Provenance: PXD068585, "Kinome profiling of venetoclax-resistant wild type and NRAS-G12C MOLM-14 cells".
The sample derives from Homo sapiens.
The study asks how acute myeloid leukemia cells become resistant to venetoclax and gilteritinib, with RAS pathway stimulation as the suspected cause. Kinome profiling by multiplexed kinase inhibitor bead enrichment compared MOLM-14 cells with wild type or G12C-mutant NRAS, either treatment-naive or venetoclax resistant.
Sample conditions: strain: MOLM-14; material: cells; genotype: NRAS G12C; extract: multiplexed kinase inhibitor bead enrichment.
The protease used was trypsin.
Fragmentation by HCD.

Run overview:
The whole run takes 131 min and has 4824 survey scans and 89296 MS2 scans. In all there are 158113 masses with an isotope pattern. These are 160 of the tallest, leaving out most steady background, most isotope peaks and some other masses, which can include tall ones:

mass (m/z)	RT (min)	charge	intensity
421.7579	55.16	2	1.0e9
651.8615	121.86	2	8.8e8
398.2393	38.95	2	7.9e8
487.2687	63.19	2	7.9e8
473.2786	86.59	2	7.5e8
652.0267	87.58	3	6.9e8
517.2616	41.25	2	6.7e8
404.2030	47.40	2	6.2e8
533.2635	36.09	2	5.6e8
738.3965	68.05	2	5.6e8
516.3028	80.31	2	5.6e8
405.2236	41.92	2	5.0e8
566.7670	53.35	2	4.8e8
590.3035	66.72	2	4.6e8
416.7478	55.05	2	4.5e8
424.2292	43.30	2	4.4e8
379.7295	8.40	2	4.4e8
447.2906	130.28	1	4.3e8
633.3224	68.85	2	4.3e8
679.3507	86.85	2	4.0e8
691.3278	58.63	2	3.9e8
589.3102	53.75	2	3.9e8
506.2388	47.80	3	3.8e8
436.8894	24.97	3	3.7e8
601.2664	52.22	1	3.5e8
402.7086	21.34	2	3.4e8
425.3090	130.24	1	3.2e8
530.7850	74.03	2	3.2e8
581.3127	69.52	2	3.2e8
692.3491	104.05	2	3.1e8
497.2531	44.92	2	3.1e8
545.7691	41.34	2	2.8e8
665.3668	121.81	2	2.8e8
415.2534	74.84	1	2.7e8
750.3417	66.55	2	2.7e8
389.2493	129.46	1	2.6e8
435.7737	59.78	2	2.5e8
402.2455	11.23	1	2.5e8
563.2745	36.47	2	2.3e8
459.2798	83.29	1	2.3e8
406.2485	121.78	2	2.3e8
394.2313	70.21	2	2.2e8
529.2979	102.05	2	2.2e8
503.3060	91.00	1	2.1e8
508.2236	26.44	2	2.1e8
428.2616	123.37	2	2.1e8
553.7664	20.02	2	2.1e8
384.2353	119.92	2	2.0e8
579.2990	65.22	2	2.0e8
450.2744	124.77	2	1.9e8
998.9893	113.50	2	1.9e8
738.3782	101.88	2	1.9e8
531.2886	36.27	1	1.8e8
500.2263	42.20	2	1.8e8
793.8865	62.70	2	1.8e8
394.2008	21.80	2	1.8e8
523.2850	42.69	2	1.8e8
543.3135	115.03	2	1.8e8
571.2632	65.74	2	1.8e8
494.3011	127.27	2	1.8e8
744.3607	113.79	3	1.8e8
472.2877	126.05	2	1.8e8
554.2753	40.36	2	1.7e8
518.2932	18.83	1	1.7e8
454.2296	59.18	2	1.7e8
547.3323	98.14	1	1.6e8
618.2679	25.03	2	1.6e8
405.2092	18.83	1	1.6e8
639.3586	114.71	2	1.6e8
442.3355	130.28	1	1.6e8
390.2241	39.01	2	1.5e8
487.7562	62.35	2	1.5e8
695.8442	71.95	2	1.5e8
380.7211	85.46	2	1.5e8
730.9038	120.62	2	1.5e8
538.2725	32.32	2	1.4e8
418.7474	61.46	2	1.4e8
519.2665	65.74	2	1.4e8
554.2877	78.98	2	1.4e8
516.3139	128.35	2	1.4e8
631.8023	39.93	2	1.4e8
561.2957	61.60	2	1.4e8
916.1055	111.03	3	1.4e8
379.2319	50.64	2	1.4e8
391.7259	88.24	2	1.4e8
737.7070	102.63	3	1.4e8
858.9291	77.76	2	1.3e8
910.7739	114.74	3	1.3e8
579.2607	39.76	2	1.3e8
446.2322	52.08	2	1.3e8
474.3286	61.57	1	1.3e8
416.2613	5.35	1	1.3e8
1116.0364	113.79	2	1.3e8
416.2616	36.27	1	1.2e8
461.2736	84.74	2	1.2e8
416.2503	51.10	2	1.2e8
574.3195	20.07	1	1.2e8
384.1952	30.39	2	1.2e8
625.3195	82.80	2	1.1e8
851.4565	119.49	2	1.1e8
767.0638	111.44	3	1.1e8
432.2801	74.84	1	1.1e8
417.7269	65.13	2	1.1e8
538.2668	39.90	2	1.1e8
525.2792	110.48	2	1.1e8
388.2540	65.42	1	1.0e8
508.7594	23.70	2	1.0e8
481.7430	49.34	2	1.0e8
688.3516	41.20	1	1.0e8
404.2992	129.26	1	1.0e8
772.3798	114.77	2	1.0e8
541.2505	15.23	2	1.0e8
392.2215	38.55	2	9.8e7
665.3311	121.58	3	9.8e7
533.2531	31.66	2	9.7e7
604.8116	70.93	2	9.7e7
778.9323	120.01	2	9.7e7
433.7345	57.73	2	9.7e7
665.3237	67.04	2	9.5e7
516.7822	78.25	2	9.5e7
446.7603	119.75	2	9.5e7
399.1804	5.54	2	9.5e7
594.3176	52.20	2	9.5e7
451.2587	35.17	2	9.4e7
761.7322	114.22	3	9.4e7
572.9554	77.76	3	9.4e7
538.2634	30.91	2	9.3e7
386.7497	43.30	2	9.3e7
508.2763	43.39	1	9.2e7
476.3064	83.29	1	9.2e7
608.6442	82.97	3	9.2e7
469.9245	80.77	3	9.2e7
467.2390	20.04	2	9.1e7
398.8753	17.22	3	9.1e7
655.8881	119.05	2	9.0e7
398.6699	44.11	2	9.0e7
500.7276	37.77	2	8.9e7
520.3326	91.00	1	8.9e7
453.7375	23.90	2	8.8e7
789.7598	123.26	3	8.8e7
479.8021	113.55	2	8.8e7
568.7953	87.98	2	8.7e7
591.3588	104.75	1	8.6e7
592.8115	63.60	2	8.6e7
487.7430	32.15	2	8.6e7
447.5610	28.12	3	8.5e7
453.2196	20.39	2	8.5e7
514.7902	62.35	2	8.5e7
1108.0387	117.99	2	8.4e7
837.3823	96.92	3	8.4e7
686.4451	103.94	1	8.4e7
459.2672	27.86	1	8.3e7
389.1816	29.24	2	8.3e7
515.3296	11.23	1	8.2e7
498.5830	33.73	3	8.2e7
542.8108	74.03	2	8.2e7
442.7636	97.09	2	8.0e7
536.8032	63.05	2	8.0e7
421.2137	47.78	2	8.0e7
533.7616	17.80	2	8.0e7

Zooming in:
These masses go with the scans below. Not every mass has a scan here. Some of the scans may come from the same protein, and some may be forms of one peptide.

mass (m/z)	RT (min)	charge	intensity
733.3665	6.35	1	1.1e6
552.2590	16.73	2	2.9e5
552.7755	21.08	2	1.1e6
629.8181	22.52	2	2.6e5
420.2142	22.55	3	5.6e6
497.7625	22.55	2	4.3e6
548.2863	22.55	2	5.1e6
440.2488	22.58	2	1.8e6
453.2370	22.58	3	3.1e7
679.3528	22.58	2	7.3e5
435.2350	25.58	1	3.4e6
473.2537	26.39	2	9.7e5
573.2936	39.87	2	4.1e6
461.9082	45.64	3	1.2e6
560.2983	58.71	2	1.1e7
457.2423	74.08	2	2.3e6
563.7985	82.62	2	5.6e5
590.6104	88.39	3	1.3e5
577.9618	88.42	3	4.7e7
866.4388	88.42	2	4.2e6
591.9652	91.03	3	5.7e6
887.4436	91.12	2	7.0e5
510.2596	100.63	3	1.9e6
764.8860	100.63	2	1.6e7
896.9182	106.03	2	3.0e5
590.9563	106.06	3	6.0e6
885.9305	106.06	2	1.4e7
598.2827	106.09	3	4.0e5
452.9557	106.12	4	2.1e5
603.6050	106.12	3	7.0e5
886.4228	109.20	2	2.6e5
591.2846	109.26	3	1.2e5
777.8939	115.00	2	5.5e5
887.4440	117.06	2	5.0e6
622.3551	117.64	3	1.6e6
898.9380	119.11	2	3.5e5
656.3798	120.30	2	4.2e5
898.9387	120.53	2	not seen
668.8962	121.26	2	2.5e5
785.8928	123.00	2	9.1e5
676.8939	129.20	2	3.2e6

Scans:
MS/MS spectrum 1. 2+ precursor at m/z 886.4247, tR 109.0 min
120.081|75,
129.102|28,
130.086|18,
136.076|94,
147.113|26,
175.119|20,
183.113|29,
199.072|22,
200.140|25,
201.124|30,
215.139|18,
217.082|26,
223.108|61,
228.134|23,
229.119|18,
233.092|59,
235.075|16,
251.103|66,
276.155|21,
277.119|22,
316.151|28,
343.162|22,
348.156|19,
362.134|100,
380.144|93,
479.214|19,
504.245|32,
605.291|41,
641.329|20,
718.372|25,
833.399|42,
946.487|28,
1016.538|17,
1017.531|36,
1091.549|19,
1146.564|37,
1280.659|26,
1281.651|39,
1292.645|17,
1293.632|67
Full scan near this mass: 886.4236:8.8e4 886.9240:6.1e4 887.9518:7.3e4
ID: YSEVFEAIN[Deamidated]ITNNEK - very high, 99%
Assignments: 147.113 -> y1; 276.155 -> y2; 504.245 -> y4; 605.291 -> y5; 718.372 -> y6; 833.399 -> y7; 946.487 -> y8; 1017.531 -> y9; 1146.564 -> y10; 1293.632 -> y11; 251.103 -> b2; 380.144 -> b3; 479.214 -> b4; 129.102 -> y1-H2O; 130.086 -> y1-NH3; 233.092 -> b2-H2O; 362.134 -> b3-H2O; 223.108 -> a2; 199.072 -> SE-H2O internal; 201.124 -> EV-CO internal; 215.139 -> IT internal; 217.082 -> SE internal; 229.119 -> EV internal; 277.119 -> FE internal; 316.151 -> SEV internal; 348.156 -> FEA internal; 120.081 -> imm(F); 136.076 -> imm(Y)

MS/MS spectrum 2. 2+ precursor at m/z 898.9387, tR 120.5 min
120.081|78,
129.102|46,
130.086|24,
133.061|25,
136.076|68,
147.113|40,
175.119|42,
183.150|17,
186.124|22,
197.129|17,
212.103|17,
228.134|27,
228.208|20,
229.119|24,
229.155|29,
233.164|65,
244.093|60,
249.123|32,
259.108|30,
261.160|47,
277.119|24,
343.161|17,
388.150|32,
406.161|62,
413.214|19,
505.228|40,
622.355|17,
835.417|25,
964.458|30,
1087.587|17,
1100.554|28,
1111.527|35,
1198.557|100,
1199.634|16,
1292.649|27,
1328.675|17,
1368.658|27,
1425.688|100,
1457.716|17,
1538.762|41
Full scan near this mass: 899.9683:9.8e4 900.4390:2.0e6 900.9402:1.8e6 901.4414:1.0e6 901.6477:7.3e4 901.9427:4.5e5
ID: [Delta:H(2)C(2)]-YSEVFEAINITNNEK - low, 40%
Assignments: 147.113 -> y1; 1292.649 -> y11; 277.119 -> b2; 406.161 -> b3; 505.228 -> b4; 129.102 -> y1-H2O; 130.086 -> y1-NH3; 259.108 -> b2-H2O; 388.150 -> b3-H2O; 249.123 -> a2; 120.081 -> imm(F); 136.076 -> imm(Y)

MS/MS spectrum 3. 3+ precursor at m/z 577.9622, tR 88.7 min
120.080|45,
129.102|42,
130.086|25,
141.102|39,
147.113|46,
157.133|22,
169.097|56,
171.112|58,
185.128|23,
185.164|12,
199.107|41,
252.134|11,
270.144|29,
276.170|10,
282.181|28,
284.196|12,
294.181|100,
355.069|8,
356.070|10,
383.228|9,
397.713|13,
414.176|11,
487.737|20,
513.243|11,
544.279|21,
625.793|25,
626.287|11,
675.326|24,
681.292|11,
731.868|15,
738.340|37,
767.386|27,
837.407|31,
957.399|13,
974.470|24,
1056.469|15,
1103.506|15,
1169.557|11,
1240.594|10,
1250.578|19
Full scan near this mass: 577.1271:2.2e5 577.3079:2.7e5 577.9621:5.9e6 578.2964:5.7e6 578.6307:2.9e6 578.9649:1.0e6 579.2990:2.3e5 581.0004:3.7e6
ID: TPALVFEHVNNTDFK - very high, 99%
Assignments: 147.113 -> y1; 294.181 -> y2; 738.340 -> y6; 837.407 -> y7; 974.470 -> y8; 487.737 -> y8²⁺; 1103.506 -> y9; 1250.578 -> y10; 625.793 -> y10²⁺; 675.326 -> y11²⁺; 731.868 -> y12²⁺; 767.386 -> y13²⁺; 544.279 -> y14³⁺; 199.107 -> b2; 270.144 -> b3; 383.228 -> b4; 129.102 -> y1-H2O; 130.086 -> y1-NH3; 276.170 -> y2-H2O; 252.134 -> b3-H2O; 171.112 -> a2; 141.102 -> PA-CO internal; 157.133 -> AL-CO internal; 169.097 -> PA internal; 185.128 -> AL internal; 282.181 -> PAL internal; 284.196 -> ALV internal; 414.176 -> FEH internal; 513.243 -> VFEH internal; 120.080 -> imm(F)

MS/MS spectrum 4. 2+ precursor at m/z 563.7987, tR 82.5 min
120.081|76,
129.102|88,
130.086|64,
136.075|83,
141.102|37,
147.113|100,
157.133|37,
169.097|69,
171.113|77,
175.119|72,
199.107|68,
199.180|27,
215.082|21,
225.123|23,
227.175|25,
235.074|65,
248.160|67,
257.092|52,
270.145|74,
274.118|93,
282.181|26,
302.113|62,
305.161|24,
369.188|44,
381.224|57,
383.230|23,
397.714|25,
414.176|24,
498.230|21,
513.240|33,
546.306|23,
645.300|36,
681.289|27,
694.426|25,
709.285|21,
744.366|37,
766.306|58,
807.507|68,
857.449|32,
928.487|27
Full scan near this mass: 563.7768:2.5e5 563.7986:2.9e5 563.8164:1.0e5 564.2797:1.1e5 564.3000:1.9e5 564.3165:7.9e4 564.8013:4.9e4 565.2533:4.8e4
Relative to scan 3, the neutral mass is about 605.28 Da lighter. The peaks in common include scan 3's b2, b3 and b4. Moved by the same mass: scan 3's y8 to 369.188 (y3 here), y9 to 498.230 (y4 here), y10 to 645.300 (y5 here).
ID: TPALVFEHVN - very high, 99%
Assignments: 369.188 -> y3; 498.230 -> y4; 645.300 -> y5; 744.366 -> y6; 857.449 -> y7; 928.487 -> y8; 199.107 -> b2; 270.145 -> b3; 383.230 -> b4; 171.113 -> a2; 282.181 -> PAL internal; 414.176 -> FEH internal; 120.081 -> imm(F)

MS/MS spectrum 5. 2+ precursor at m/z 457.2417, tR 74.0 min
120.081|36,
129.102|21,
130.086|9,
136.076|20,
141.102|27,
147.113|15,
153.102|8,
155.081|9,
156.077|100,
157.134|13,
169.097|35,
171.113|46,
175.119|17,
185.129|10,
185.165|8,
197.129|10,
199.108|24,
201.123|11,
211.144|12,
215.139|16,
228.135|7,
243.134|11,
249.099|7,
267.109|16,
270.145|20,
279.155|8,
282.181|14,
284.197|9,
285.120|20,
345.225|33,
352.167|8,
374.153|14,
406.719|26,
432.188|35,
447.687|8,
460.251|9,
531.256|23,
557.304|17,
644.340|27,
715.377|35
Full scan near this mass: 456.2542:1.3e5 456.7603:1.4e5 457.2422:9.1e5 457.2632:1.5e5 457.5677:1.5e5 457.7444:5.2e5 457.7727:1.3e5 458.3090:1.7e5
Against scan 4, this peptide measures about 213.11 Da lighter. Recurring here: that scan's b2 and b3. Shifted by that mass: that scan's y3 to 156.077 (y1 here), y4 to 285.120 (y2 here), y5 to 432.188 (y3 here), y6 to 531.256 (y4 here), y7 to 644.340 (y5 here).
ID: TPALVFEH - very high, 99%
Assignments: 156.077 -> y1; 285.120 -> y2; 432.188 -> y3; 531.256 -> y4; 644.340 -> y5; 715.377 -> y6; 406.719 -> y7²⁺; 199.108 -> b2; 270.145 -> b3; 267.109 -> y2-H2O; 171.113 -> a2; 141.102 -> PA-CO internal; 157.134 -> AL-CO internal; 169.097 -> PA internal; 185.129 -> AL internal; 282.181 -> PAL internal; 284.197 -> ALV internal; 120.081 -> imm(F)

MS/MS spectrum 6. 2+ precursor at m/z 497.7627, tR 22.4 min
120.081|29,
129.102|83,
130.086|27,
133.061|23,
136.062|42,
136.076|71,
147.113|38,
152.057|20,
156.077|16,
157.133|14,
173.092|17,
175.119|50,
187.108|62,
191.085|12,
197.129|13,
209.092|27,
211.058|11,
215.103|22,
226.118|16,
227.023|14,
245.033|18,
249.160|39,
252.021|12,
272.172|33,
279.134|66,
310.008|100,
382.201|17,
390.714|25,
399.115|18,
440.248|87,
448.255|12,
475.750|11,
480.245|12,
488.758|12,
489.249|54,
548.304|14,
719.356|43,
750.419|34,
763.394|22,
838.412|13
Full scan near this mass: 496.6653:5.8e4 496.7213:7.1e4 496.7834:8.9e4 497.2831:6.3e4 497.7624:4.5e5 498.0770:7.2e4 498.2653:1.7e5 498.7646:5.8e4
ID: DVNTHRPR - high, 95%
Assignments: 175.119 -> y1; 272.172 -> y2; 390.714 -> y6²⁺; 440.248 -> y7²⁺; 215.103 -> b2; 548.304 -> y4-NH3; 763.394 -> y6-NH3; 382.201 -> y6-NH3²⁺; 187.108 -> a2; 488.758 -> prec-H2O²⁺; 489.249 -> prec-NH3²⁺

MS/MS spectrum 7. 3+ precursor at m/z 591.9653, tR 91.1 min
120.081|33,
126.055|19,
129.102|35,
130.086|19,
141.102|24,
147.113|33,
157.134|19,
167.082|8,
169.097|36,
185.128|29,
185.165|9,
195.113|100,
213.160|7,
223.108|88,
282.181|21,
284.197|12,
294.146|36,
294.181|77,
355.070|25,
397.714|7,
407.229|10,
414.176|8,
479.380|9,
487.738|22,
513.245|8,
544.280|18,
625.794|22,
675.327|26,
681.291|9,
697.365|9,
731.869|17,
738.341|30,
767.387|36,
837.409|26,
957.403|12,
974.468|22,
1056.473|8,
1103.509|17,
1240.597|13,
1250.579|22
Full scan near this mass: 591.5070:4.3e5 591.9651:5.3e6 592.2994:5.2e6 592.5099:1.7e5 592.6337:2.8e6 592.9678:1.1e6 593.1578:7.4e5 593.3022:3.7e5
Against scan 3, this peptide measures about 42.01 Da heavier. Shared peaks include that scan's y8²⁺, y9, y10, y10²⁺, y11²⁺, y12²⁺, y13²⁺ and y14³⁺.
ID: [Acetyl]-TPALVFEHVNNTDFK - moderate, 75%
Assignments: 147.113 -> y1; 294.181 -> y2; 738.341 -> y6; 837.409 -> y7; 974.468 -> y8; 487.738 -> y8²⁺; 1103.509 -> y9; 1250.579 -> y10; 625.794 -> y10²⁺; 675.327 -> y11²⁺; 731.869 -> y12²⁺; 767.387 -> y13²⁺; 544.280 -> y14³⁺; 129.102 -> y1-H2O; 130.086 -> y1-NH3; 223.108 -> b2-H2O; 294.146 -> b3-H2O; 407.229 -> b4-H2O; 141.102 -> PA-CO internal; 157.134 -> AL-CO internal; 169.097 -> PA internal; 185.128 -> AL internal; 185.165 -> LV-CO internal; 213.160 -> LV internal; 282.181 -> PAL internal; 284.197 -> ALV internal; 414.176 -> FEH internal; 513.245 -> VFEH internal; 120.081 -> imm(F)

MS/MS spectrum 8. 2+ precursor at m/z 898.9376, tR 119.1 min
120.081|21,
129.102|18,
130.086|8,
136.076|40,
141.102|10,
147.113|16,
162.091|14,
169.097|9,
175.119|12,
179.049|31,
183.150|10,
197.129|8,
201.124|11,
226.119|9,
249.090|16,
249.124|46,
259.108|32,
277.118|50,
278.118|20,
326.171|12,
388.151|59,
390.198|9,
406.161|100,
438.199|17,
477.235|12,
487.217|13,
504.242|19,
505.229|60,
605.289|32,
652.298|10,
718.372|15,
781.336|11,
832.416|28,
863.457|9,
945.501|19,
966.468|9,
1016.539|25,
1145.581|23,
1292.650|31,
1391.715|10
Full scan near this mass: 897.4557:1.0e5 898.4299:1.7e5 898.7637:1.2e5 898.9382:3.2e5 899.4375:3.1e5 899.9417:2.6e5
Against scan 1, the neutral mass is about 25.03 Da heavier. The peaks in common include that scan's y1, y4, y5 and y6.
ID: [Delta:H(2)C(2)]-YSEVFEAINITNNEK - high, 85%
Assignments: 147.113 -> y1; 390.198 -> y3; 504.242 -> y4; 605.289 -> y5; 718.372 -> y6; 832.416 -> y7; 945.501 -> y8; 1016.539 -> y9; 1145.581 -> y10; 1292.650 -> y11; 1391.715 -> y12; 277.118 -> b2; 406.161 -> b3; 505.229 -> b4; 652.298 -> b5; 781.336 -> b6; 129.102 -> y1-H2O; 130.086 -> y1-NH3; 259.108 -> b2-H2O; 388.151 -> b3-H2O; 487.217 -> b4-H2O; 162.091 -> a1; 249.124 -> a2; 477.235 -> a4; 120.081 -> imm(F); 136.076 -> imm(Y)

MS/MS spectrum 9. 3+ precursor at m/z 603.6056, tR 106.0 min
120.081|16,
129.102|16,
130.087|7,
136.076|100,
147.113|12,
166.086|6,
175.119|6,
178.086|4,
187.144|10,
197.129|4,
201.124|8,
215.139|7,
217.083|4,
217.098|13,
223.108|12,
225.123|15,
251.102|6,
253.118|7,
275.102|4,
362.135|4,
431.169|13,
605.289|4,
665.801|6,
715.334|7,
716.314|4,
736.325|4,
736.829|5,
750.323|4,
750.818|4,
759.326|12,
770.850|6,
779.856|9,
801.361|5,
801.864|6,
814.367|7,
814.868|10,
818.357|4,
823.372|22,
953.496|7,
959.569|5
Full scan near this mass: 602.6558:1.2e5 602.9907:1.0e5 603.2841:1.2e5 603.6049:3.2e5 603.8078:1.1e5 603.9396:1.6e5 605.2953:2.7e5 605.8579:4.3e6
ID: YSEVFEAINITNNEK with a calcium ion in place of two protons (+37.947 Da); the site is not settled - low, 40%
Assignments: 147.113 -> y1; 605.289 -> y5; 665.801 -> y11²⁺; 715.334 -> y12²⁺; 779.856 -> y13²⁺; 823.372 -> y14²⁺; 251.102 -> b2; 129.102 -> y1-H2O; 130.087 -> y1-NH3; 770.850 -> y13-H2O²⁺; 814.367 -> y14-H2O²⁺; 362.135 -> b3-H2O; 223.108 -> a2; 187.144 -> IT-CO internal; 197.129 -> IT-H2O internal; 215.139 -> IT internal; 217.083 -> SE internal; 120.081 -> imm(F); 136.076 -> imm(Y); 814.868 -> y14-H2O²⁺ 13C

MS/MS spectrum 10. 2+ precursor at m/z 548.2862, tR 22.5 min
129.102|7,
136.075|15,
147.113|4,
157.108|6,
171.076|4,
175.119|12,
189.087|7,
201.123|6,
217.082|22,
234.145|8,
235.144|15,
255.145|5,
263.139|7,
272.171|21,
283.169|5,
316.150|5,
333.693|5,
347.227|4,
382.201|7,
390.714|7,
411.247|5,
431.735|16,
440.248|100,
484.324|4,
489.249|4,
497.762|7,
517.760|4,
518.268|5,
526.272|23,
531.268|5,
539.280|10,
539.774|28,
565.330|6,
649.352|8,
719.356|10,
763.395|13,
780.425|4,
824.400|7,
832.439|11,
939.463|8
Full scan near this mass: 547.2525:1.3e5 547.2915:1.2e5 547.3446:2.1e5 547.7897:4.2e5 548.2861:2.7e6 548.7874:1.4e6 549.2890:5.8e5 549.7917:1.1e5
Compared with scan 6, this peptide measures about 101.05 Da heavier. The two peak together, so the shorter may have broken off the longer in the ion source. The peaks in common include scan 6's y1, y2, y6²⁺ and y7²⁺. Moved by the same mass: that scan's b2 to 316.150 (b3 here).
ID: TDVNTHRPR - very high, 99%
Assignments: 175.119 -> y1; 272.171 -> y2; 565.330 -> y4; 283.169 -> y4²⁺; 333.693 -> y5²⁺; 780.425 -> y6; 390.714 -> y6²⁺; 440.248 -> y7²⁺; 497.762 -> y8²⁺; 217.082 -> b2; 316.150 -> b3; 824.400 -> b7; 157.108 -> y1-H2O; 255.145 -> y2-NH3; 411.247 -> y3-NH3; 649.352 -> y5-NH3; 763.395 -> y6-NH3; 382.201 -> y6-NH3²⁺; 431.735 -> y7-NH3²⁺; 489.249 -> y8-NH3²⁺; 189.087 -> a2; 539.280 -> prec-H2O²⁺; 539.774 -> prec-NH3²⁺

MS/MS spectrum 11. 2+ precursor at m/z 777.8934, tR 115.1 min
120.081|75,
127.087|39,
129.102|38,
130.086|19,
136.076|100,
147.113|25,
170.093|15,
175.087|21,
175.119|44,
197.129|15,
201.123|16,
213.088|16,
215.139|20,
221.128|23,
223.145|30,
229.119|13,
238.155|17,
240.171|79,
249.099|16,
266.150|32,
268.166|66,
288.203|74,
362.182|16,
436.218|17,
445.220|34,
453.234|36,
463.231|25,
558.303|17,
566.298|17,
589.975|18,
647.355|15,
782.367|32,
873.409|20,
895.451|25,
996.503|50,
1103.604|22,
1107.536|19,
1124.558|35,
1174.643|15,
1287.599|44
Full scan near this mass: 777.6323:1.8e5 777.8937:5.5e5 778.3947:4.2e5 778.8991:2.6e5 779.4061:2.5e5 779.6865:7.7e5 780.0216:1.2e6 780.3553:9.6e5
ID: [Delta:H(2)C(2)]-QLYQTLTDYDIR - high, 90%
Assignments: 175.119 -> y1; 288.203 -> y2; 566.298 -> y4; 782.367 -> y6; 895.451 -> y7; 996.503 -> y8; 1124.558 -> y9; 268.166 -> b2; 1107.536 -> y9-NH3; 127.087 -> a1; 240.171 -> a2; 197.129 -> TL-H2O internal; 201.123 -> DI-CO internal; 215.139 -> TL internal; 229.119 -> DI internal; 136.076 -> imm(Y)

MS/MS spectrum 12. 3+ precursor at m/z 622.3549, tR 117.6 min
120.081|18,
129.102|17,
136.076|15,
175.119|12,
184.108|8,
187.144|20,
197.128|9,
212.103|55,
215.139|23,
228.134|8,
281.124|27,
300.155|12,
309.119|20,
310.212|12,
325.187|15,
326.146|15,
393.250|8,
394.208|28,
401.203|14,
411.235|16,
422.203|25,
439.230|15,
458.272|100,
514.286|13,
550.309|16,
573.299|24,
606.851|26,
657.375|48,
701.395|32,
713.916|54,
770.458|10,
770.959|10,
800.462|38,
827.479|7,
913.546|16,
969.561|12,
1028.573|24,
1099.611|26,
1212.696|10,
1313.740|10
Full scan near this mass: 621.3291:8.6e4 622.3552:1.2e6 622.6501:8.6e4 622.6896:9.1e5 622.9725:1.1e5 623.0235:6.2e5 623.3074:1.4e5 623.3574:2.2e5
ID: GGPNIITLADIVKDPVSR - very high, 99%
Assignments: 175.119 -> y1; 458.272 -> y4; 573.299 -> y5; 701.395 -> y6; 800.462 -> y7; 913.546 -> y8; 1028.573 -> y9; 1099.611 -> y10; 550.309 -> y10²⁺; 1212.696 -> y11; 606.851 -> y11²⁺; 1313.740 -> y12; 657.375 -> y12²⁺; 713.916 -> y13²⁺; 770.458 -> y14²⁺; 827.479 -> y15²⁺; 212.103 -> b3; 326.146 -> b4; 439.230 -> b5; 309.119 -> b4-NH3; 422.203 -> b5-NH3; 184.108 -> a3; 411.235 -> a5; 187.144 -> IT-CO internal; 197.128 -> PV internal; 215.139 -> IT internal; 228.134 -> NI internal; 300.155 -> LAD internal; 325.187 -> PNI internal; 401.203 -> TLAD internal; 770.959 -> y14²⁺ 13C

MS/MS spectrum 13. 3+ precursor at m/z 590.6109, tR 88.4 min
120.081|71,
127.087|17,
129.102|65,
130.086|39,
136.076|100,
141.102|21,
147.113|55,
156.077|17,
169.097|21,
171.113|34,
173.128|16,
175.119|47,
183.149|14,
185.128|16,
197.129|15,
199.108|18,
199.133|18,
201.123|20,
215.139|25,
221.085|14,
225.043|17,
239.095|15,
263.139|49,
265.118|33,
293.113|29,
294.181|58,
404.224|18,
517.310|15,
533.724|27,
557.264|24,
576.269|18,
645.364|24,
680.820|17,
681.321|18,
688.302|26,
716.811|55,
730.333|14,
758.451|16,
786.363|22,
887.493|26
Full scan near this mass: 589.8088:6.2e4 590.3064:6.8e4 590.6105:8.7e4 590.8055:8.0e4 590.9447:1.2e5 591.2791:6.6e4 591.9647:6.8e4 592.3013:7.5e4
ID: TPALVFEHVNNTDFK and a calcium ion in place of two protons (+37.947 Da), position not fixed by the fragments - low, 40%
Assignments: 147.113 -> y1; 294.181 -> y2; 786.363 -> y13²⁺; 199.108 -> b2; 129.102 -> y1-H2O; 130.086 -> y1-NH3; 171.113 -> a2; 120.081 -> imm(F)

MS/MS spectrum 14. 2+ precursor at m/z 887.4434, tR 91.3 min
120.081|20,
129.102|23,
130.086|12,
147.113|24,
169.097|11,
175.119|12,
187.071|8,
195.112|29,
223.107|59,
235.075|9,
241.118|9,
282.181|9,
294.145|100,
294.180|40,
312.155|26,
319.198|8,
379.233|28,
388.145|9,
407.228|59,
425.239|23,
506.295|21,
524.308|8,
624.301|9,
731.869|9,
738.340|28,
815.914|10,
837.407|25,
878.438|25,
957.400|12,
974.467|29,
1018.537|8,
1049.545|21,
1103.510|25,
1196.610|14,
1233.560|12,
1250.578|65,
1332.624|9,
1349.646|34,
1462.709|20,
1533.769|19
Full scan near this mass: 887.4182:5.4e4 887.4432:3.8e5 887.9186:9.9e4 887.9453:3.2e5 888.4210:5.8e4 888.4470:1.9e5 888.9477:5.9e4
Relative to scan 3, the neutral mass is about 42.01 Da heavier. Shared peaks include that scan's y1, y2, y6, y7, y8, y9, y10 and y12²⁺. Shifted by that mass: that scan's b2 to 241.118, b3 to 312.155, b4 to 425.239.
ID: [Acetyl]-TPALVFEHVNNTDFK - moderate, 80%
Assignments: 147.113 -> y1; 294.180 -> y2; 624.301 -> y5; 738.340 -> y6; 837.407 -> y7; 974.467 -> y8; 1103.510 -> y9; 1250.578 -> y10; 1349.646 -> y11; 731.869 -> y12²⁺; 1533.769 -> y13; 815.914 -> y14²⁺; 241.118 -> b2; 312.155 -> b3; 425.239 -> b4; 524.308 -> b5; 129.102 -> y1-H2O; 130.086 -> y1-NH3; 1233.560 -> y10-NH3; 1332.624 -> y11-NH3; 223.107 -> b2-H2O; 294.145 -> b3-H2O; 407.228 -> b4-H2O; 506.295 -> b5-H2O; 1018.537 -> b9-H2O; 878.438 -> prec-H2O²⁺; 169.097 -> PA internal; 282.181 -> PAL internal; 120.081 -> imm(F)

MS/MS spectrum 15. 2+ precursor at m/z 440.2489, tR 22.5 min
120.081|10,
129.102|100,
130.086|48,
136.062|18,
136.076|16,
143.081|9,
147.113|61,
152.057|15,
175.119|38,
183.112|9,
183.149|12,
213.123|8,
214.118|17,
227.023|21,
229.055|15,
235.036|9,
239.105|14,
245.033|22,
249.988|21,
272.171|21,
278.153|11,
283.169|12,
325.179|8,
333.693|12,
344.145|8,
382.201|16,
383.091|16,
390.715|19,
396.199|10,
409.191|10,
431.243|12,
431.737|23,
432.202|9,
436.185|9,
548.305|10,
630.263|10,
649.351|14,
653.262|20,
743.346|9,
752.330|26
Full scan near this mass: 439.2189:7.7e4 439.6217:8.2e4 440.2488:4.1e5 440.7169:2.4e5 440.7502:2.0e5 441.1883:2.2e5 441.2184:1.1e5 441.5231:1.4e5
Compared with scan 6, the neutral mass is about 115.03 Da lighter. The two peak together, so the shorter may have broken off the longer in the ion source. Recurring here: that scan's y1, y2 and y6²⁺.
ID: VNTHRPR - very high, 98%
Assignments: 175.119 -> y1; 272.171 -> y2; 283.169 -> y4²⁺; 333.693 -> y5²⁺; 390.715 -> y6²⁺; 214.118 -> b2; 548.305 -> y4-NH3; 649.351 -> y5-NH3; 325.179 -> y5-NH3²⁺; 382.201 -> y6-NH3²⁺; 431.243 -> prec-H2O²⁺; 431.737 -> prec-NH3²⁺

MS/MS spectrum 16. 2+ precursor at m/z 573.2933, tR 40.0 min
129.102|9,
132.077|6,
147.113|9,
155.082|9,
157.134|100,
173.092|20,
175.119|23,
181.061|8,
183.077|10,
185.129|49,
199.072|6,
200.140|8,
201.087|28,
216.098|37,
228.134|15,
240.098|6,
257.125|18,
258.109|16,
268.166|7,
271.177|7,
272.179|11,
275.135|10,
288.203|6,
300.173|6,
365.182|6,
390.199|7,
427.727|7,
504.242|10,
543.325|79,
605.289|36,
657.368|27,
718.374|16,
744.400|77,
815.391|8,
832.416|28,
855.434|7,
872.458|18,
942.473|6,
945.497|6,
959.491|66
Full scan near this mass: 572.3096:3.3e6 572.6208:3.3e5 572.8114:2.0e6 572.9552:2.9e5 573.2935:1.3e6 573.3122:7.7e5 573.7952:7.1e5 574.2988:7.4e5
Relative to scan 1, this peptide measures about 626.26 Da lighter. Shared peaks include that scan's y1, y4, y5 and y6.
ID: EAINITNNEK - very high, 99%
Assignments: 147.113 -> y1; 390.199 -> y3; 504.242 -> y4; 605.289 -> y5; 718.374 -> y6; 832.416 -> y7; 945.497 -> y8; 201.087 -> b2; 129.102 -> y1-H2O; 815.391 -> y7-NH3; 183.077 -> b2-H2O; 173.092 -> a2

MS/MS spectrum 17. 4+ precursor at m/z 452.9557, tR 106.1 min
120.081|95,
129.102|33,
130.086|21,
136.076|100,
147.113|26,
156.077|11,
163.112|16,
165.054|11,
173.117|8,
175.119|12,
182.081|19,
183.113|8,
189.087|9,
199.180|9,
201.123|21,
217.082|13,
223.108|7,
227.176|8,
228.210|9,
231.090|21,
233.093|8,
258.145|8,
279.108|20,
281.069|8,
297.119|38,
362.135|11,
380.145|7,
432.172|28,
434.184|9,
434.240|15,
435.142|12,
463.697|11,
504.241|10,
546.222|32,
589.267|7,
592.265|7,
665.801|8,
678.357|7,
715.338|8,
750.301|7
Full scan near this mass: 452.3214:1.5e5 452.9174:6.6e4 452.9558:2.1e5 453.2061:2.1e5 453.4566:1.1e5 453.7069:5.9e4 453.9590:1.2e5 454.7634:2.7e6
ID: YSEVFEAINITNNEK plus a calcium ion in place of two protons (+37.947 Da), site not determined - low, 40%
Assignments: 147.113 -> y1; 504.241 -> y4; 592.265 -> y10²⁺; 665.801 -> y11²⁺; 715.338 -> y12²⁺; 380.145 -> b3; 129.102 -> y1-H2O; 130.086 -> y1-NH3; 258.145 -> y2-H2O; 233.093 -> b2-H2O; 362.135 -> b3-H2O; 223.108 -> a2; 189.087 -> SE-CO internal; 217.082 -> SE internal; 120.081 -> imm(F); 136.076 -> imm(Y)

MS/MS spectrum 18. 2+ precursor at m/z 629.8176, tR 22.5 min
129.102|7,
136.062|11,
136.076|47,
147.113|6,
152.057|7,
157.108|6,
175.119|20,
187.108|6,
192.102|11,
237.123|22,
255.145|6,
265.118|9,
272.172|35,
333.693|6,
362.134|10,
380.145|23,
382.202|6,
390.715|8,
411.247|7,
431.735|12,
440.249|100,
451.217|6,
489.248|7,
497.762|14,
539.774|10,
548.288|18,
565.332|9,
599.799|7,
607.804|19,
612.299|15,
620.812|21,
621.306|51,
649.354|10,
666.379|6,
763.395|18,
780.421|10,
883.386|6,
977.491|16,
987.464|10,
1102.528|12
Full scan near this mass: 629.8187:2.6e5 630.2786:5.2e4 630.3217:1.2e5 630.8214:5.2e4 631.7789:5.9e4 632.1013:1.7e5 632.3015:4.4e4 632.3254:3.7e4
Against scan 10, the neutral mass is about 163.06 Da heavier. The two peak together, so the shorter may have broken off the longer in the ion source. The peaks in common include that scan's y1, y2, y4, y5²⁺, y6, y6²⁺, y7²⁺ and y8²⁺. Moved by the same mass: scan 10's b2 to 380.145 (b3 here), b7 to 987.464 (b8 here).
ID: YTDVNTHRPR - very high, 99%
Assignments: 175.119 -> y1; 272.172 -> y2; 565.332 -> y4; 666.379 -> y5; 333.693 -> y5²⁺; 780.421 -> y6; 390.715 -> y6²⁺; 440.249 -> y7²⁺; 497.762 -> y8²⁺; 548.288 -> y9²⁺; 265.118 -> b2; 380.145 -> b3; 987.464 -> b8; 157.108 -> y1-H2O; 255.145 -> y2-NH3; 411.247 -> y3-NH3; 649.354 -> y5-NH3; 763.395 -> y6-NH3; 382.202 -> y6-NH3²⁺; 431.735 -> y7-NH3²⁺; 977.491 -> y8-NH3; 489.248 -> y8-NH3²⁺; 539.774 -> y9-NH3²⁺; 362.134 -> b3-H2O; 237.123 -> a2; 620.812 -> prec-H2O²⁺; 621.306 -> prec-NH3²⁺; 136.076 -> imm(Y)

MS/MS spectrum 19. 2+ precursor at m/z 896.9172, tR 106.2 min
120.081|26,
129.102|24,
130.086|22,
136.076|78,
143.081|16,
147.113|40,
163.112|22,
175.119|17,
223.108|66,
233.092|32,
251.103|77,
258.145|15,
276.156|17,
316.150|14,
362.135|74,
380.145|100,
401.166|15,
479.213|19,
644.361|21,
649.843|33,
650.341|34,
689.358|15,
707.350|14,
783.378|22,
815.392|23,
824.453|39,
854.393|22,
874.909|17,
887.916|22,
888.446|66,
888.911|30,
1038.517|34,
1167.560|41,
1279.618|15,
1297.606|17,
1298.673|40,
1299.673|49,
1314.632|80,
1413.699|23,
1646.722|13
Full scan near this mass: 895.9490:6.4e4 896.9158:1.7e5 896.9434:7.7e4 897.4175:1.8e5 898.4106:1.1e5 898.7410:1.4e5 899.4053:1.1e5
ID: none found

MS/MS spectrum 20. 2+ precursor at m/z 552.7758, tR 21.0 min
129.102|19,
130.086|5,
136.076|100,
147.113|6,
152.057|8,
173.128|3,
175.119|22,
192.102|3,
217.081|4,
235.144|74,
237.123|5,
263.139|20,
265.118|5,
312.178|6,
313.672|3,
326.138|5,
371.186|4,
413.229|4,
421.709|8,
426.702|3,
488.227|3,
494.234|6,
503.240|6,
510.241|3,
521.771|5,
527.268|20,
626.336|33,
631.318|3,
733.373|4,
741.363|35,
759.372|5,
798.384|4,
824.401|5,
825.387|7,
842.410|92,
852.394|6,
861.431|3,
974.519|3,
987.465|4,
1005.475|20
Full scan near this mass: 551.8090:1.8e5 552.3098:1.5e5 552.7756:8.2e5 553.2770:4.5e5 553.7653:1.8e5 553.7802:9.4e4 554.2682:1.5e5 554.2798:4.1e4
ID: VYTDVNTHR - very high, 99%
Assignments: 175.119 -> y1; 312.178 -> y2; 413.229 -> y3; 527.268 -> y4; 626.336 -> y5; 313.672 -> y5²⁺; 741.363 -> y6; 371.186 -> y6²⁺; 842.410 -> y7; 421.709 -> y7²⁺; 1005.475 -> y8; 503.240 -> y8²⁺; 263.139 -> b2; 510.241 -> y4-NH3; 824.401 -> y7-H2O; 825.387 -> y7-NH3; 987.465 -> y8-H2O; 494.234 -> y8-H2O²⁺; 235.144 -> a2; 217.081 -> TD internal; 237.123 -> YT-CO internal; 265.118 -> YT internal; 136.076 -> imm(Y)

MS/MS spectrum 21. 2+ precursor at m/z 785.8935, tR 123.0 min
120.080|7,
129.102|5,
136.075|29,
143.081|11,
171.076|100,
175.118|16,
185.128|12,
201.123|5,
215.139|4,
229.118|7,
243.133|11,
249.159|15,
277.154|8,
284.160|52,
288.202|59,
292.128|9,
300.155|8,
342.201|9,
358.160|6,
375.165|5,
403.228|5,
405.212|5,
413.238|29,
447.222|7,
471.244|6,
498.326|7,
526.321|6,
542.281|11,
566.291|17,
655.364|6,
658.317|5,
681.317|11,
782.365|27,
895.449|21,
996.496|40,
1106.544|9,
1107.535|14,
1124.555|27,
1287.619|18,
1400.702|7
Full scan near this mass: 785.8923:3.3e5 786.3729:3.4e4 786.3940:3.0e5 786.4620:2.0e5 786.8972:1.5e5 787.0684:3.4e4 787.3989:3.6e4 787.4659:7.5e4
Against scan 11, this peptide measures about 16.00 Da heavier. Shared peaks include that scan's y1, y2, y4, y6, y7, y8 and y9. Moved by the same mass: scan 11's b2 to 284.160.
ID: [Acetyl]-QLYQTLTDYDIR - high, 90%
Assignments: 175.118 -> y1; 288.202 -> y2; 403.228 -> y3; 566.291 -> y4; 681.317 -> y5; 782.365 -> y6; 895.449 -> y7; 996.496 -> y8; 1124.555 -> y9; 1287.619 -> y10; 1400.702 -> y11; 171.076 -> b1; 284.160 -> b2; 447.222 -> b3; 1106.544 -> y9-H2O; 1107.535 -> y9-NH3; 658.317 -> b5-H2O; 143.081 -> a1; 201.123 -> DI-CO internal; 215.139 -> TL internal; 229.118 -> DI internal; 249.159 -> LY-CO internal; 277.154 -> LY internal; 292.128 -> YQ internal; 405.212 -> LYQ internal; 136.075 -> imm(Y)

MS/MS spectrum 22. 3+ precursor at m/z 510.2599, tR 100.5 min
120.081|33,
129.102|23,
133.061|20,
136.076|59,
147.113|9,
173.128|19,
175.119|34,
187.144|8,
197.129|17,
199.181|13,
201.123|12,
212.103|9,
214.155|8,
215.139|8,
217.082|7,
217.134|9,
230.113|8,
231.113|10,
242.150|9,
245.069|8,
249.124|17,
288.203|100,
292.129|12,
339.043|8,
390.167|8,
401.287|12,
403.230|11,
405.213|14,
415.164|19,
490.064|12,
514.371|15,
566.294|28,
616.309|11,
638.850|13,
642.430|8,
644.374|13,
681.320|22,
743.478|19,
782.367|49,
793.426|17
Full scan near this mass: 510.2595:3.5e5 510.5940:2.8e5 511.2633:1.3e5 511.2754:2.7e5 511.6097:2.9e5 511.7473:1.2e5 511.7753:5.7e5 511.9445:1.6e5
Compared with scan 11, this peptide measures about 26.01 Da lighter. The peaks in common include that scan's y1, y2, y4 and y6. Moved by the same mass: scan 11's b2 to 242.150.
ID: QLYQTLTDYDIR - very high, 99%
Assignments: 175.119 -> y1; 288.203 -> y2; 403.230 -> y3; 566.294 -> y4; 681.320 -> y5; 782.367 -> y6; 242.150 -> b2; 405.213 -> b3; 616.309 -> b5-H2O; 214.155 -> a2; 187.144 -> TL-CO internal; 197.129 -> TL-H2O internal; 212.103 -> QT-H2O internal; 215.139 -> TL internal; 217.082 -> TD internal; 230.113 -> QT internal; 292.129 -> YQ internal; 136.076 -> imm(Y)

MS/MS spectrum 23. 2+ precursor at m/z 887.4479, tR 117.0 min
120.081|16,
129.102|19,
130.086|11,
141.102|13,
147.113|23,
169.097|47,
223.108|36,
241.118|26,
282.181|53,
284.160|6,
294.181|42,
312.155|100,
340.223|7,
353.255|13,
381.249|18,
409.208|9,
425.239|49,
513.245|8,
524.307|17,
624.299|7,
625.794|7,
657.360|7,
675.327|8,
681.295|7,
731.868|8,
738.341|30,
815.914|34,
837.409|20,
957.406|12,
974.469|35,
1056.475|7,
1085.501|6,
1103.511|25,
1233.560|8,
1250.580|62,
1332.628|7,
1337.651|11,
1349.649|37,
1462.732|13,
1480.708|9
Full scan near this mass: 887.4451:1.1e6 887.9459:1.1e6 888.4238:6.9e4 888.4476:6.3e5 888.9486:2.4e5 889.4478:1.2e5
Against scan 3, the neutral mass is about 42.02 Da heavier. The peaks in common include that scan's y6, y7, y8, y9, y10, y10²⁺, y11²⁺ and y12²⁺. Moved by the same mass: scan 3's b2 to 241.118, b3 to 312.155, b4 to 425.239.
ID: [Acetyl]-TPALVFEHVNNTDFK - high, 90%
Assignments: 147.113 -> y1; 294.181 -> y2; 409.208 -> y3; 624.299 -> y5; 738.341 -> y6; 837.409 -> y7; 974.469 -> y8; 1103.511 -> y9; 1250.580 -> y10; 625.794 -> y10²⁺; 1349.649 -> y11; 675.327 -> y11²⁺; 1462.732 -> y12; 731.868 -> y12²⁺; 815.914 -> y14²⁺; 241.118 -> b2; 312.155 -> b3; 425.239 -> b4; 524.307 -> b5; 1480.708 -> b13; 129.102 -> y1-H2O; 130.086 -> y1-NH3; 1085.501 -> y9-H2O; 1233.560 -> y10-NH3; 1332.628 -> y11-NH3; 223.108 -> b2-H2O; 284.160 -> a3; 141.102 -> PA-CO internal; 169.097 -> PA internal; 282.181 -> PAL internal; 381.249 -> PALV internal; 513.245 -> VFEH internal; 657.360 -> PALVFE internal; 120.081 -> imm(F)

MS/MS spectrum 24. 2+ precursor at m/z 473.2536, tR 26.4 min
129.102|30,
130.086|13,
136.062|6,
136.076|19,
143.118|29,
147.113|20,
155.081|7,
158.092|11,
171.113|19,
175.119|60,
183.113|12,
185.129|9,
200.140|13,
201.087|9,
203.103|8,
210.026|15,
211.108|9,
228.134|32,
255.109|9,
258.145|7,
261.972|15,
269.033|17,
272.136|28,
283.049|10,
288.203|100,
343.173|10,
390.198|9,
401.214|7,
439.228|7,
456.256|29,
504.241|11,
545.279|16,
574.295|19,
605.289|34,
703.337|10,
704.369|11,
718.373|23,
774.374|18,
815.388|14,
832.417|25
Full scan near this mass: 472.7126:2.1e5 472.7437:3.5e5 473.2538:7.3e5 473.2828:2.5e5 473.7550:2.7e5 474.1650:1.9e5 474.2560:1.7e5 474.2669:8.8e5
Against scan 16, this peptide measures about 200.08 Da lighter. The peaks in common include that scan's y1, y3, y4, y5, y6 and y7.
ID: INITNNEK - very high, 99%
Assignments: 147.113 -> y1; 390.198 -> y3; 504.241 -> y4; 605.289 -> y5; 718.373 -> y6; 832.417 -> y7; 228.134 -> b2; 129.102 -> y1-H2O; 130.086 -> y1-NH3; 258.145 -> y2-H2O; 815.388 -> y7-NH3; 211.108 -> b2-NH3; 200.140 -> a2

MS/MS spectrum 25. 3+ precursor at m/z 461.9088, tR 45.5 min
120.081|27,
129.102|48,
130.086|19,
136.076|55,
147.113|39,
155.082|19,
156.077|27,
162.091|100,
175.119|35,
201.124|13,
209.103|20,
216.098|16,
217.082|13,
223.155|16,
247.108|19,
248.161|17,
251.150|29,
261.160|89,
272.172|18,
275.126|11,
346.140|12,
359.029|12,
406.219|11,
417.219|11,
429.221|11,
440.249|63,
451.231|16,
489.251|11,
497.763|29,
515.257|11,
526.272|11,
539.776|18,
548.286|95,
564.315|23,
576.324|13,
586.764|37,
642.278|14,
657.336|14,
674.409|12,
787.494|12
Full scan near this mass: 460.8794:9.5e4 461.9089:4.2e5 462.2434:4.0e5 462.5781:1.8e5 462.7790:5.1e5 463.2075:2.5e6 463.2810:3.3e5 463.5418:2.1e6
Compared with scan 18, the neutral mass is about 125.08 Da heavier. Recurring here: that scan's y1, y2, y7²⁺, y8²⁺ and y9²⁺.
ID: [Delta:H(2)C(2)]-VYTDVNTHRPR - high, 85%
Assignments: 175.119 -> y1; 272.172 -> y2; 440.249 -> y7²⁺; 497.763 -> y8²⁺; 548.286 -> y9²⁺; 489.251 -> y8-NH3²⁺; 539.776 -> y9-NH3²⁺; 261.160 -> a2; 136.076 -> imm(Y)

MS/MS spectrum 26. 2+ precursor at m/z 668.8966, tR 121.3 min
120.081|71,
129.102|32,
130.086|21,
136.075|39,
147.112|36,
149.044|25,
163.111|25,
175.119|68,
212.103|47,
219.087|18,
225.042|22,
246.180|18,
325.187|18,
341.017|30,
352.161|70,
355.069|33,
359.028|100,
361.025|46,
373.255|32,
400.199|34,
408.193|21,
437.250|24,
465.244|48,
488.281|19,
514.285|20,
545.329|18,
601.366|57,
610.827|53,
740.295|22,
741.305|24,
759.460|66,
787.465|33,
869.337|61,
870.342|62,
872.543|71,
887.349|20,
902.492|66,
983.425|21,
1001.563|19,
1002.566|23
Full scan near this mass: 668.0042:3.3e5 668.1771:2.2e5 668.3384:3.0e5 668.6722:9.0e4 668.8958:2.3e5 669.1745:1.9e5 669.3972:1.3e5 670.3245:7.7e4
ID: [Delta:H(2)C(2)]-GGPNIITLADIVK - high, 85%
Assignments: 147.112 -> y1; 246.180 -> y2; 545.329 -> y5; 759.460 -> y7; 872.543 -> y8; 352.161 -> b4; 465.244 -> b5; 129.102 -> y1-H2O; 130.086 -> y1-NH3; 437.250 -> a5; 325.187 -> PNI internal

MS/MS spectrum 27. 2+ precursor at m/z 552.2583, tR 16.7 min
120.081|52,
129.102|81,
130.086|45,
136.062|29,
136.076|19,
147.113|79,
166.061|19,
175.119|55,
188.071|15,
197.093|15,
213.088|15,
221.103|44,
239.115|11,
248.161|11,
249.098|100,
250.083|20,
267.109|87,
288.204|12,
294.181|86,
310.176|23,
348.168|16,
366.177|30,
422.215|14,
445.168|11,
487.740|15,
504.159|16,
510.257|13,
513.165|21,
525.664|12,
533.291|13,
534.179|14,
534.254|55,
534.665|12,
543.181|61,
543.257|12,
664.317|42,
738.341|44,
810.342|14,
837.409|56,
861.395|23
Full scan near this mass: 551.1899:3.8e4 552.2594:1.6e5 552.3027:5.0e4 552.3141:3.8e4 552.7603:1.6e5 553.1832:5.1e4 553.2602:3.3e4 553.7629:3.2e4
Compared with scan 3, the neutral mass is about 628.36 Da lighter. Recurring here: scan 3's y1, y2, y6, y7 and y8²⁺.
ID: EHVNNTDFK - very high, 99%
Assignments: 147.113 -> y1; 294.181 -> y2; 510.257 -> y4; 738.341 -> y6; 837.409 -> y7; 487.740 -> y8²⁺; 267.109 -> b2; 366.177 -> b3; 810.342 -> b7; 129.102 -> y1-H2O; 130.086 -> y1-NH3; 249.098 -> b2-H2O; 348.168 -> b3-H2O; 239.115 -> a2; 543.257 -> prec-H2O²⁺; 445.168 -> NNTD internal; 120.081 -> imm(F)

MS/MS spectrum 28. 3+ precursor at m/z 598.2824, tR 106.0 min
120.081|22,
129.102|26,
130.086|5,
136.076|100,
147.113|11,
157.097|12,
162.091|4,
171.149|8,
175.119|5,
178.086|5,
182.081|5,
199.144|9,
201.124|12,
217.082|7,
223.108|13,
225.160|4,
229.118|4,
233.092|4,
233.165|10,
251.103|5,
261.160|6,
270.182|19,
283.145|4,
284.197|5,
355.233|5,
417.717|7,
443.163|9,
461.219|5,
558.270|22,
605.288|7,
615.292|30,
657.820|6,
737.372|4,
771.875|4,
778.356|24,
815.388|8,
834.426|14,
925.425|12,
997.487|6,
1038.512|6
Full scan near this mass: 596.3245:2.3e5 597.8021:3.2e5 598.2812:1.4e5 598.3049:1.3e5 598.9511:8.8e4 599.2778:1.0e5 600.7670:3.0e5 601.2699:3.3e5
ID: YSEVFEAINITNNEK and a sodium ion in place of a proton (+21.982 Da), position not fixed by the fragments - low, 40%
Assignments: 147.113 -> y1; 605.288 -> y5; 657.820 -> y11²⁺; 771.875 -> y13²⁺; 815.388 -> y14²⁺; 251.103 -> b2; 129.102 -> y1-H2O; 130.086 -> y1-NH3; 233.092 -> b2-H2O; 223.108 -> a2; 120.081 -> imm(F); 136.076 -> imm(Y)

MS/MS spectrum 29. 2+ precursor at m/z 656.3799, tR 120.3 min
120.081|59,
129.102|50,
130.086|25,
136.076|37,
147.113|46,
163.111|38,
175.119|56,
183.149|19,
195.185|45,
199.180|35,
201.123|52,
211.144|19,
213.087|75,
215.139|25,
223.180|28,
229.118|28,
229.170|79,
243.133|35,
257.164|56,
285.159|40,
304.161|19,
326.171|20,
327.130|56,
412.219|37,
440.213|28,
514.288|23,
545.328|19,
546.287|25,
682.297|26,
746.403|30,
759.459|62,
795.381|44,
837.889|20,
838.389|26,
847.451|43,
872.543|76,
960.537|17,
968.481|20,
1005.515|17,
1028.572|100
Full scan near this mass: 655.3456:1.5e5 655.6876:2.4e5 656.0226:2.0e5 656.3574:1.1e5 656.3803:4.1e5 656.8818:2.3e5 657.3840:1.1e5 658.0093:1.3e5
Relative to scan 26, this peptide measures about 25.03 Da lighter. Shared peaks include that scan's y1, y5, y7 and y8. Shifted by that mass: that scan's b4 to 327.130, b5 to 440.213.
ID: GGPN[Deamidated]IITLADIVK - high, 85%
Assignments: 147.113 -> y1; 545.328 -> y5; 759.459 -> y7; 872.543 -> y8; 327.130 -> b4; 440.213 -> b5; 129.102 -> y1-H2O; 130.086 -> y1-NH3; 412.219 -> a5; 326.171 -> PN[Deamidated]I internal

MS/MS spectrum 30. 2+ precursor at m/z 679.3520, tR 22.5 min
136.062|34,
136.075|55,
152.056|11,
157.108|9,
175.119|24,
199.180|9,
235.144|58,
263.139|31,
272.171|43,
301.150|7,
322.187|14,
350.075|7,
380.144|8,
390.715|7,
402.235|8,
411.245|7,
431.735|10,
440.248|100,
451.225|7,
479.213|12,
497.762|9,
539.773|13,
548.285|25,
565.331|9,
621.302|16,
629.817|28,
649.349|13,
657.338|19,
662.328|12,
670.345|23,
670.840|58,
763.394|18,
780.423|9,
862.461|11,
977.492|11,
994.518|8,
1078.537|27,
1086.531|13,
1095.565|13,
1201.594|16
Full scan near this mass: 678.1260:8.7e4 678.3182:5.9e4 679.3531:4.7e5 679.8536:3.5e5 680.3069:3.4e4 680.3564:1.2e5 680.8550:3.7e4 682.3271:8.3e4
Against scan 25, the neutral mass is about 26.02 Da lighter. Recurring here: scan 25's y1, y2, y7²⁺, y8²⁺ and y9²⁺.
ID: VYTDVNTHRPR - very high, 99%
Assignments: 175.119 -> y1; 272.171 -> y2; 565.331 -> y4; 780.423 -> y6; 390.715 -> y6²⁺; 440.248 -> y7²⁺; 994.518 -> y8; 497.762 -> y8²⁺; 1095.565 -> y9; 548.285 -> y9²⁺; 629.817 -> y10²⁺; 263.139 -> b2; 479.213 -> b4; 1086.531 -> b9; 157.108 -> y1-H2O; 411.245 -> y3-NH3; 649.349 -> y5-NH3; 763.394 -> y6-NH3; 862.461 -> y7-NH3; 431.735 -> y7-NH3²⁺; 977.492 -> y8-NH3; 1078.537 -> y9-NH3; 539.773 -> y9-NH3²⁺; 621.302 -> y10-NH3²⁺; 235.144 -> a2; 670.345 -> prec-H2O²⁺; 670.840 -> prec-NH3²⁺; 380.144 -> YTD internal; 136.075 -> imm(Y)

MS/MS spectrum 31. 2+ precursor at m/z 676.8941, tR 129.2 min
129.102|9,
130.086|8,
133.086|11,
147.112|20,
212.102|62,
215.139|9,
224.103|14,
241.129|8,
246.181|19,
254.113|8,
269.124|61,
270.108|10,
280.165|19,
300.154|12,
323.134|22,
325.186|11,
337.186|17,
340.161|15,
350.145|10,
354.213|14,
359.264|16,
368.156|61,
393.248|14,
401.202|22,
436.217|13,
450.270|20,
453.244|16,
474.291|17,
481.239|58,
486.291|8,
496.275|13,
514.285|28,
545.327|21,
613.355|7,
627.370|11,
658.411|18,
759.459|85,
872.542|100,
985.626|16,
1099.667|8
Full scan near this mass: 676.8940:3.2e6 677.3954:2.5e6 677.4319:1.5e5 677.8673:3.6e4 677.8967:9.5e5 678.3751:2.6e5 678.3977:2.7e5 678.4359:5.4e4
Compared with scan 26, the neutral mass is about 15.99 Da heavier. Shared peaks include that scan's y1, y2, y5, y7 and y8. Shifted by that mass: that scan's b4 to 368.156, b5 to 481.239.
ID: [Acetyl]-GGPNIITLADIVK - high, 90%
Assignments: 147.112 -> y1; 246.181 -> y2; 359.264 -> y3; 474.291 -> y4; 545.327 -> y5; 658.411 -> y6; 759.459 -> y7; 872.542 -> y8; 985.626 -> y9; 1099.667 -> y10; 627.370 -> y12²⁺; 254.113 -> b3; 368.156 -> b4; 481.239 -> b5; 129.102 -> y1-H2O; 130.086 -> y1-NH3; 350.145 -> b4-H2O; 340.161 -> a4; 453.244 -> a5; 212.102 -> PN internal; 215.139 -> IT internal; 269.124 -> GPN internal; 300.154 -> LAD internal; 325.186 -> PNI internal; 401.202 -> TLAD internal

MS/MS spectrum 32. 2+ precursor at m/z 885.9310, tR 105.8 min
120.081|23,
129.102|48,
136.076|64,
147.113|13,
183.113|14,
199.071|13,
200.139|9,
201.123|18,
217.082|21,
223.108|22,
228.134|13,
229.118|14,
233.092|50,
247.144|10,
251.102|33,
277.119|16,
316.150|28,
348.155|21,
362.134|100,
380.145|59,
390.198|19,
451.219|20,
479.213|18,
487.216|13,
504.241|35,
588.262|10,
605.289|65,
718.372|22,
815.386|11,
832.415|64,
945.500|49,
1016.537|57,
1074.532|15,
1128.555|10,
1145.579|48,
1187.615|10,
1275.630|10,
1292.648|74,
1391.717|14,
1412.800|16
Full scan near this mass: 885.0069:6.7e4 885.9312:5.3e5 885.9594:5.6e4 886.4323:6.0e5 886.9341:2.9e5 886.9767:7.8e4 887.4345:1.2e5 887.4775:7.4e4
Relative to scan 1, the neutral mass is about 0.99 Da lighter. Recurring here: scan 1's b2, b3, b4, y1, y4, y5 and y6. Shifted by that mass: that scan's y7 to 832.415, y8 to 945.500, y9 to 1016.537, y10 to 1145.579, y11 to 1292.648.
ID: YSEVFEAINITNNEK - very high, 99%
Assignments: 147.113 -> y1; 390.198 -> y3; 504.241 -> y4; 605.289 -> y5; 718.372 -> y6; 832.415 -> y7; 945.500 -> y8; 1016.537 -> y9; 1145.579 -> y10; 1292.648 -> y11; 1391.717 -> y12; 251.102 -> b2; 380.145 -> b3; 479.213 -> b4; 129.102 -> y1-H2O; 487.216 -> y4-NH3; 588.262 -> y5-NH3; 815.386 -> y7-NH3; 1128.555 -> y10-NH3; 1275.630 -> y11-NH3; 233.092 -> b2-H2O; 362.134 -> b3-H2O; 223.108 -> a2; 451.219 -> a4; 199.071 -> SE-H2O internal; 200.139 -> IN-CO internal; 201.123 -> EV-CO internal; 217.082 -> SE internal; 228.134 -> IN internal; 229.118 -> EV internal; 247.144 -> VF internal; 277.119 -> FE internal; 316.150 -> SEV internal; 348.155 -> FEA internal; 120.081 -> imm(F); 136.076 -> imm(Y)

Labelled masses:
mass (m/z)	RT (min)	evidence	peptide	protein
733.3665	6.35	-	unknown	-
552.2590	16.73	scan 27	EHVNNTDFK	CSNK2A1 (or a close relative)
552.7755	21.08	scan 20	VYTDVNTHR	CSNK2A1 (or a close relative)
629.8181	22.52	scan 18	YTDVNTHRPR	CSNK2A1 (or a close relative)
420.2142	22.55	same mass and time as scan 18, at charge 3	YTDVNTHRPR	CSNK2A1 (or a close relative)
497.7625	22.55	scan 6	DVNTHRPR	CSNK2A1 (or a close relative)
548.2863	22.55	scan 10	TDVNTHRPR	CSNK2A1 (or a close relative)
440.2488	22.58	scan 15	VNTHRPR	CSNK2A1 (or a close relative)
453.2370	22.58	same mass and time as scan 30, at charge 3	VYTDVNTHRPR	CSNK2A1 (or a close relative)
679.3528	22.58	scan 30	VYTDVNTHRPR	CSNK2A1 (or a close relative)
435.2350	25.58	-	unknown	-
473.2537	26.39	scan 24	INITNNEK	CSNK2A1 (or a close relative)
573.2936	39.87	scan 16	EAINITNNEK	CSNK2A1 (or a close relative)
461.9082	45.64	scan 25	[Delta:H(2)C(2)]-VYTDVNTHRPR	CSNK2A1 (or a close relative)
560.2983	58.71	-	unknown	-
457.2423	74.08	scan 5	TPALVFEH	CSNK2A1 (or a close relative)
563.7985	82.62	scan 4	TPALVFEHVN	CSNK2A1 (or a close relative)
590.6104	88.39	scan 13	TPALVFEHVNNTDFK, carrying a calcium ion in place of two protons (+37.947 Da) at an undetermined site (only a guess)	CSNK2A1 (or a close relative), if the peptide is right
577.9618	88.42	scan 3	TPALVFEHVNNTDFK	CSNK2A1 (or a close relative)
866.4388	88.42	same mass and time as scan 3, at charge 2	TPALVFEHVNNTDFK	CSNK2A1 (or a close relative)
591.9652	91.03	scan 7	[Acetyl]-TPALVFEHVNNTDFK (uncertain)	CSNK2A1 (or a close relative), if the peptide is right
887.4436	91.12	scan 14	[Acetyl]-TPALVFEHVNNTDFK (uncertain)	CSNK2A1 (or a close relative), if the peptide is right
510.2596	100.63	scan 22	QLYQTLTDYDIR	CSNK2A1 (or a close relative)
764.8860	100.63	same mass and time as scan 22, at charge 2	QLYQTLTDYDIR	CSNK2A1 (or a close relative)
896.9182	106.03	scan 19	unknown	-
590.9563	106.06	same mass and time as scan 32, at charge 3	YSEVFEAINITNNEK	CSNK2A1 (or a close relative)
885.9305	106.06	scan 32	YSEVFEAINITNNEK	CSNK2A1 (or a close relative)
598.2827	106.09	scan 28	YSEVFEAINITNNEK with a sodium ion in place of a proton (+21.982 Da) (unlocalised) (only a guess)	CSNK2A1 (or a close relative), if the peptide is right
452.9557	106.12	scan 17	YSEVFEAINITNNEK with a calcium ion in place of two protons (+37.947 Da) (unlocalised) (only a guess)	CSNK2A1 (or a close relative), if the peptide is right
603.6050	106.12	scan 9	YSEVFEAINITNNEK with a calcium ion in place of two protons (+37.947 Da) (unlocalised) (only a guess)	CSNK2A1 (or a close relative), if the peptide is right
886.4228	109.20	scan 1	YSEVFEAIN[Deamidated]ITNNEK	CSNK2A1 (or a close relative)
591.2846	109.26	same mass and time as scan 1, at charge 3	YSEVFEAIN[Deamidated]ITNNEK	CSNK2A1 (or a close relative)
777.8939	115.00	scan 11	[Delta:H(2)C(2)]-QLYQTLTDYDIR	CSNK2A1 (or a close relative)
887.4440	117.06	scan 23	[Acetyl]-TPALVFEHVNNTDFK	CSNK2A1 (or a close relative)
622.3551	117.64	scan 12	GGPNIITLADIVKDPVSR	CSNK2A1 (or a close relative)
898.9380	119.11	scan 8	[Delta:H(2)C(2)]-YSEVFEAINITNNEK	CSNK2A1 (or a close relative)
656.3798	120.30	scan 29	GGPN[Deamidated]IITLADIVK	CSNK2A1 (or a close relative)
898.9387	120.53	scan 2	[Delta:H(2)C(2)]-YSEVFEAINITNNEK (only a guess)	CSNK2A1 (or a close relative), if the peptide is right
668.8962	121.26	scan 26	[Delta:H(2)C(2)]-GGPNIITLADIVK	CSNK2A1 (or a close relative)
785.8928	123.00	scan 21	[Acetyl]-QLYQTLTDYDIR	CSNK2A1 (or a close relative)
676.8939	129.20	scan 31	[Acetyl]-GGPNIITLADIVK	CSNK2A1 (or a close relative)

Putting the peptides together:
- Scans 1, 3, 4, 5, 6, 8, 10, 11, 12, 15, 16, 18, 20, 21, 22, 23, 24, 25, 26, 27, 29, 30, 31 and 32: 16 peptides of Casein kinase II subunit alpha (CSNK2A1, P68400). These scans cover residues 11-21, 50-64 and 90-134 of its 391 residues. Each could also come from a close relative. Scans 2, 7, 9, 13, 14, 17 and 28 may belong here too.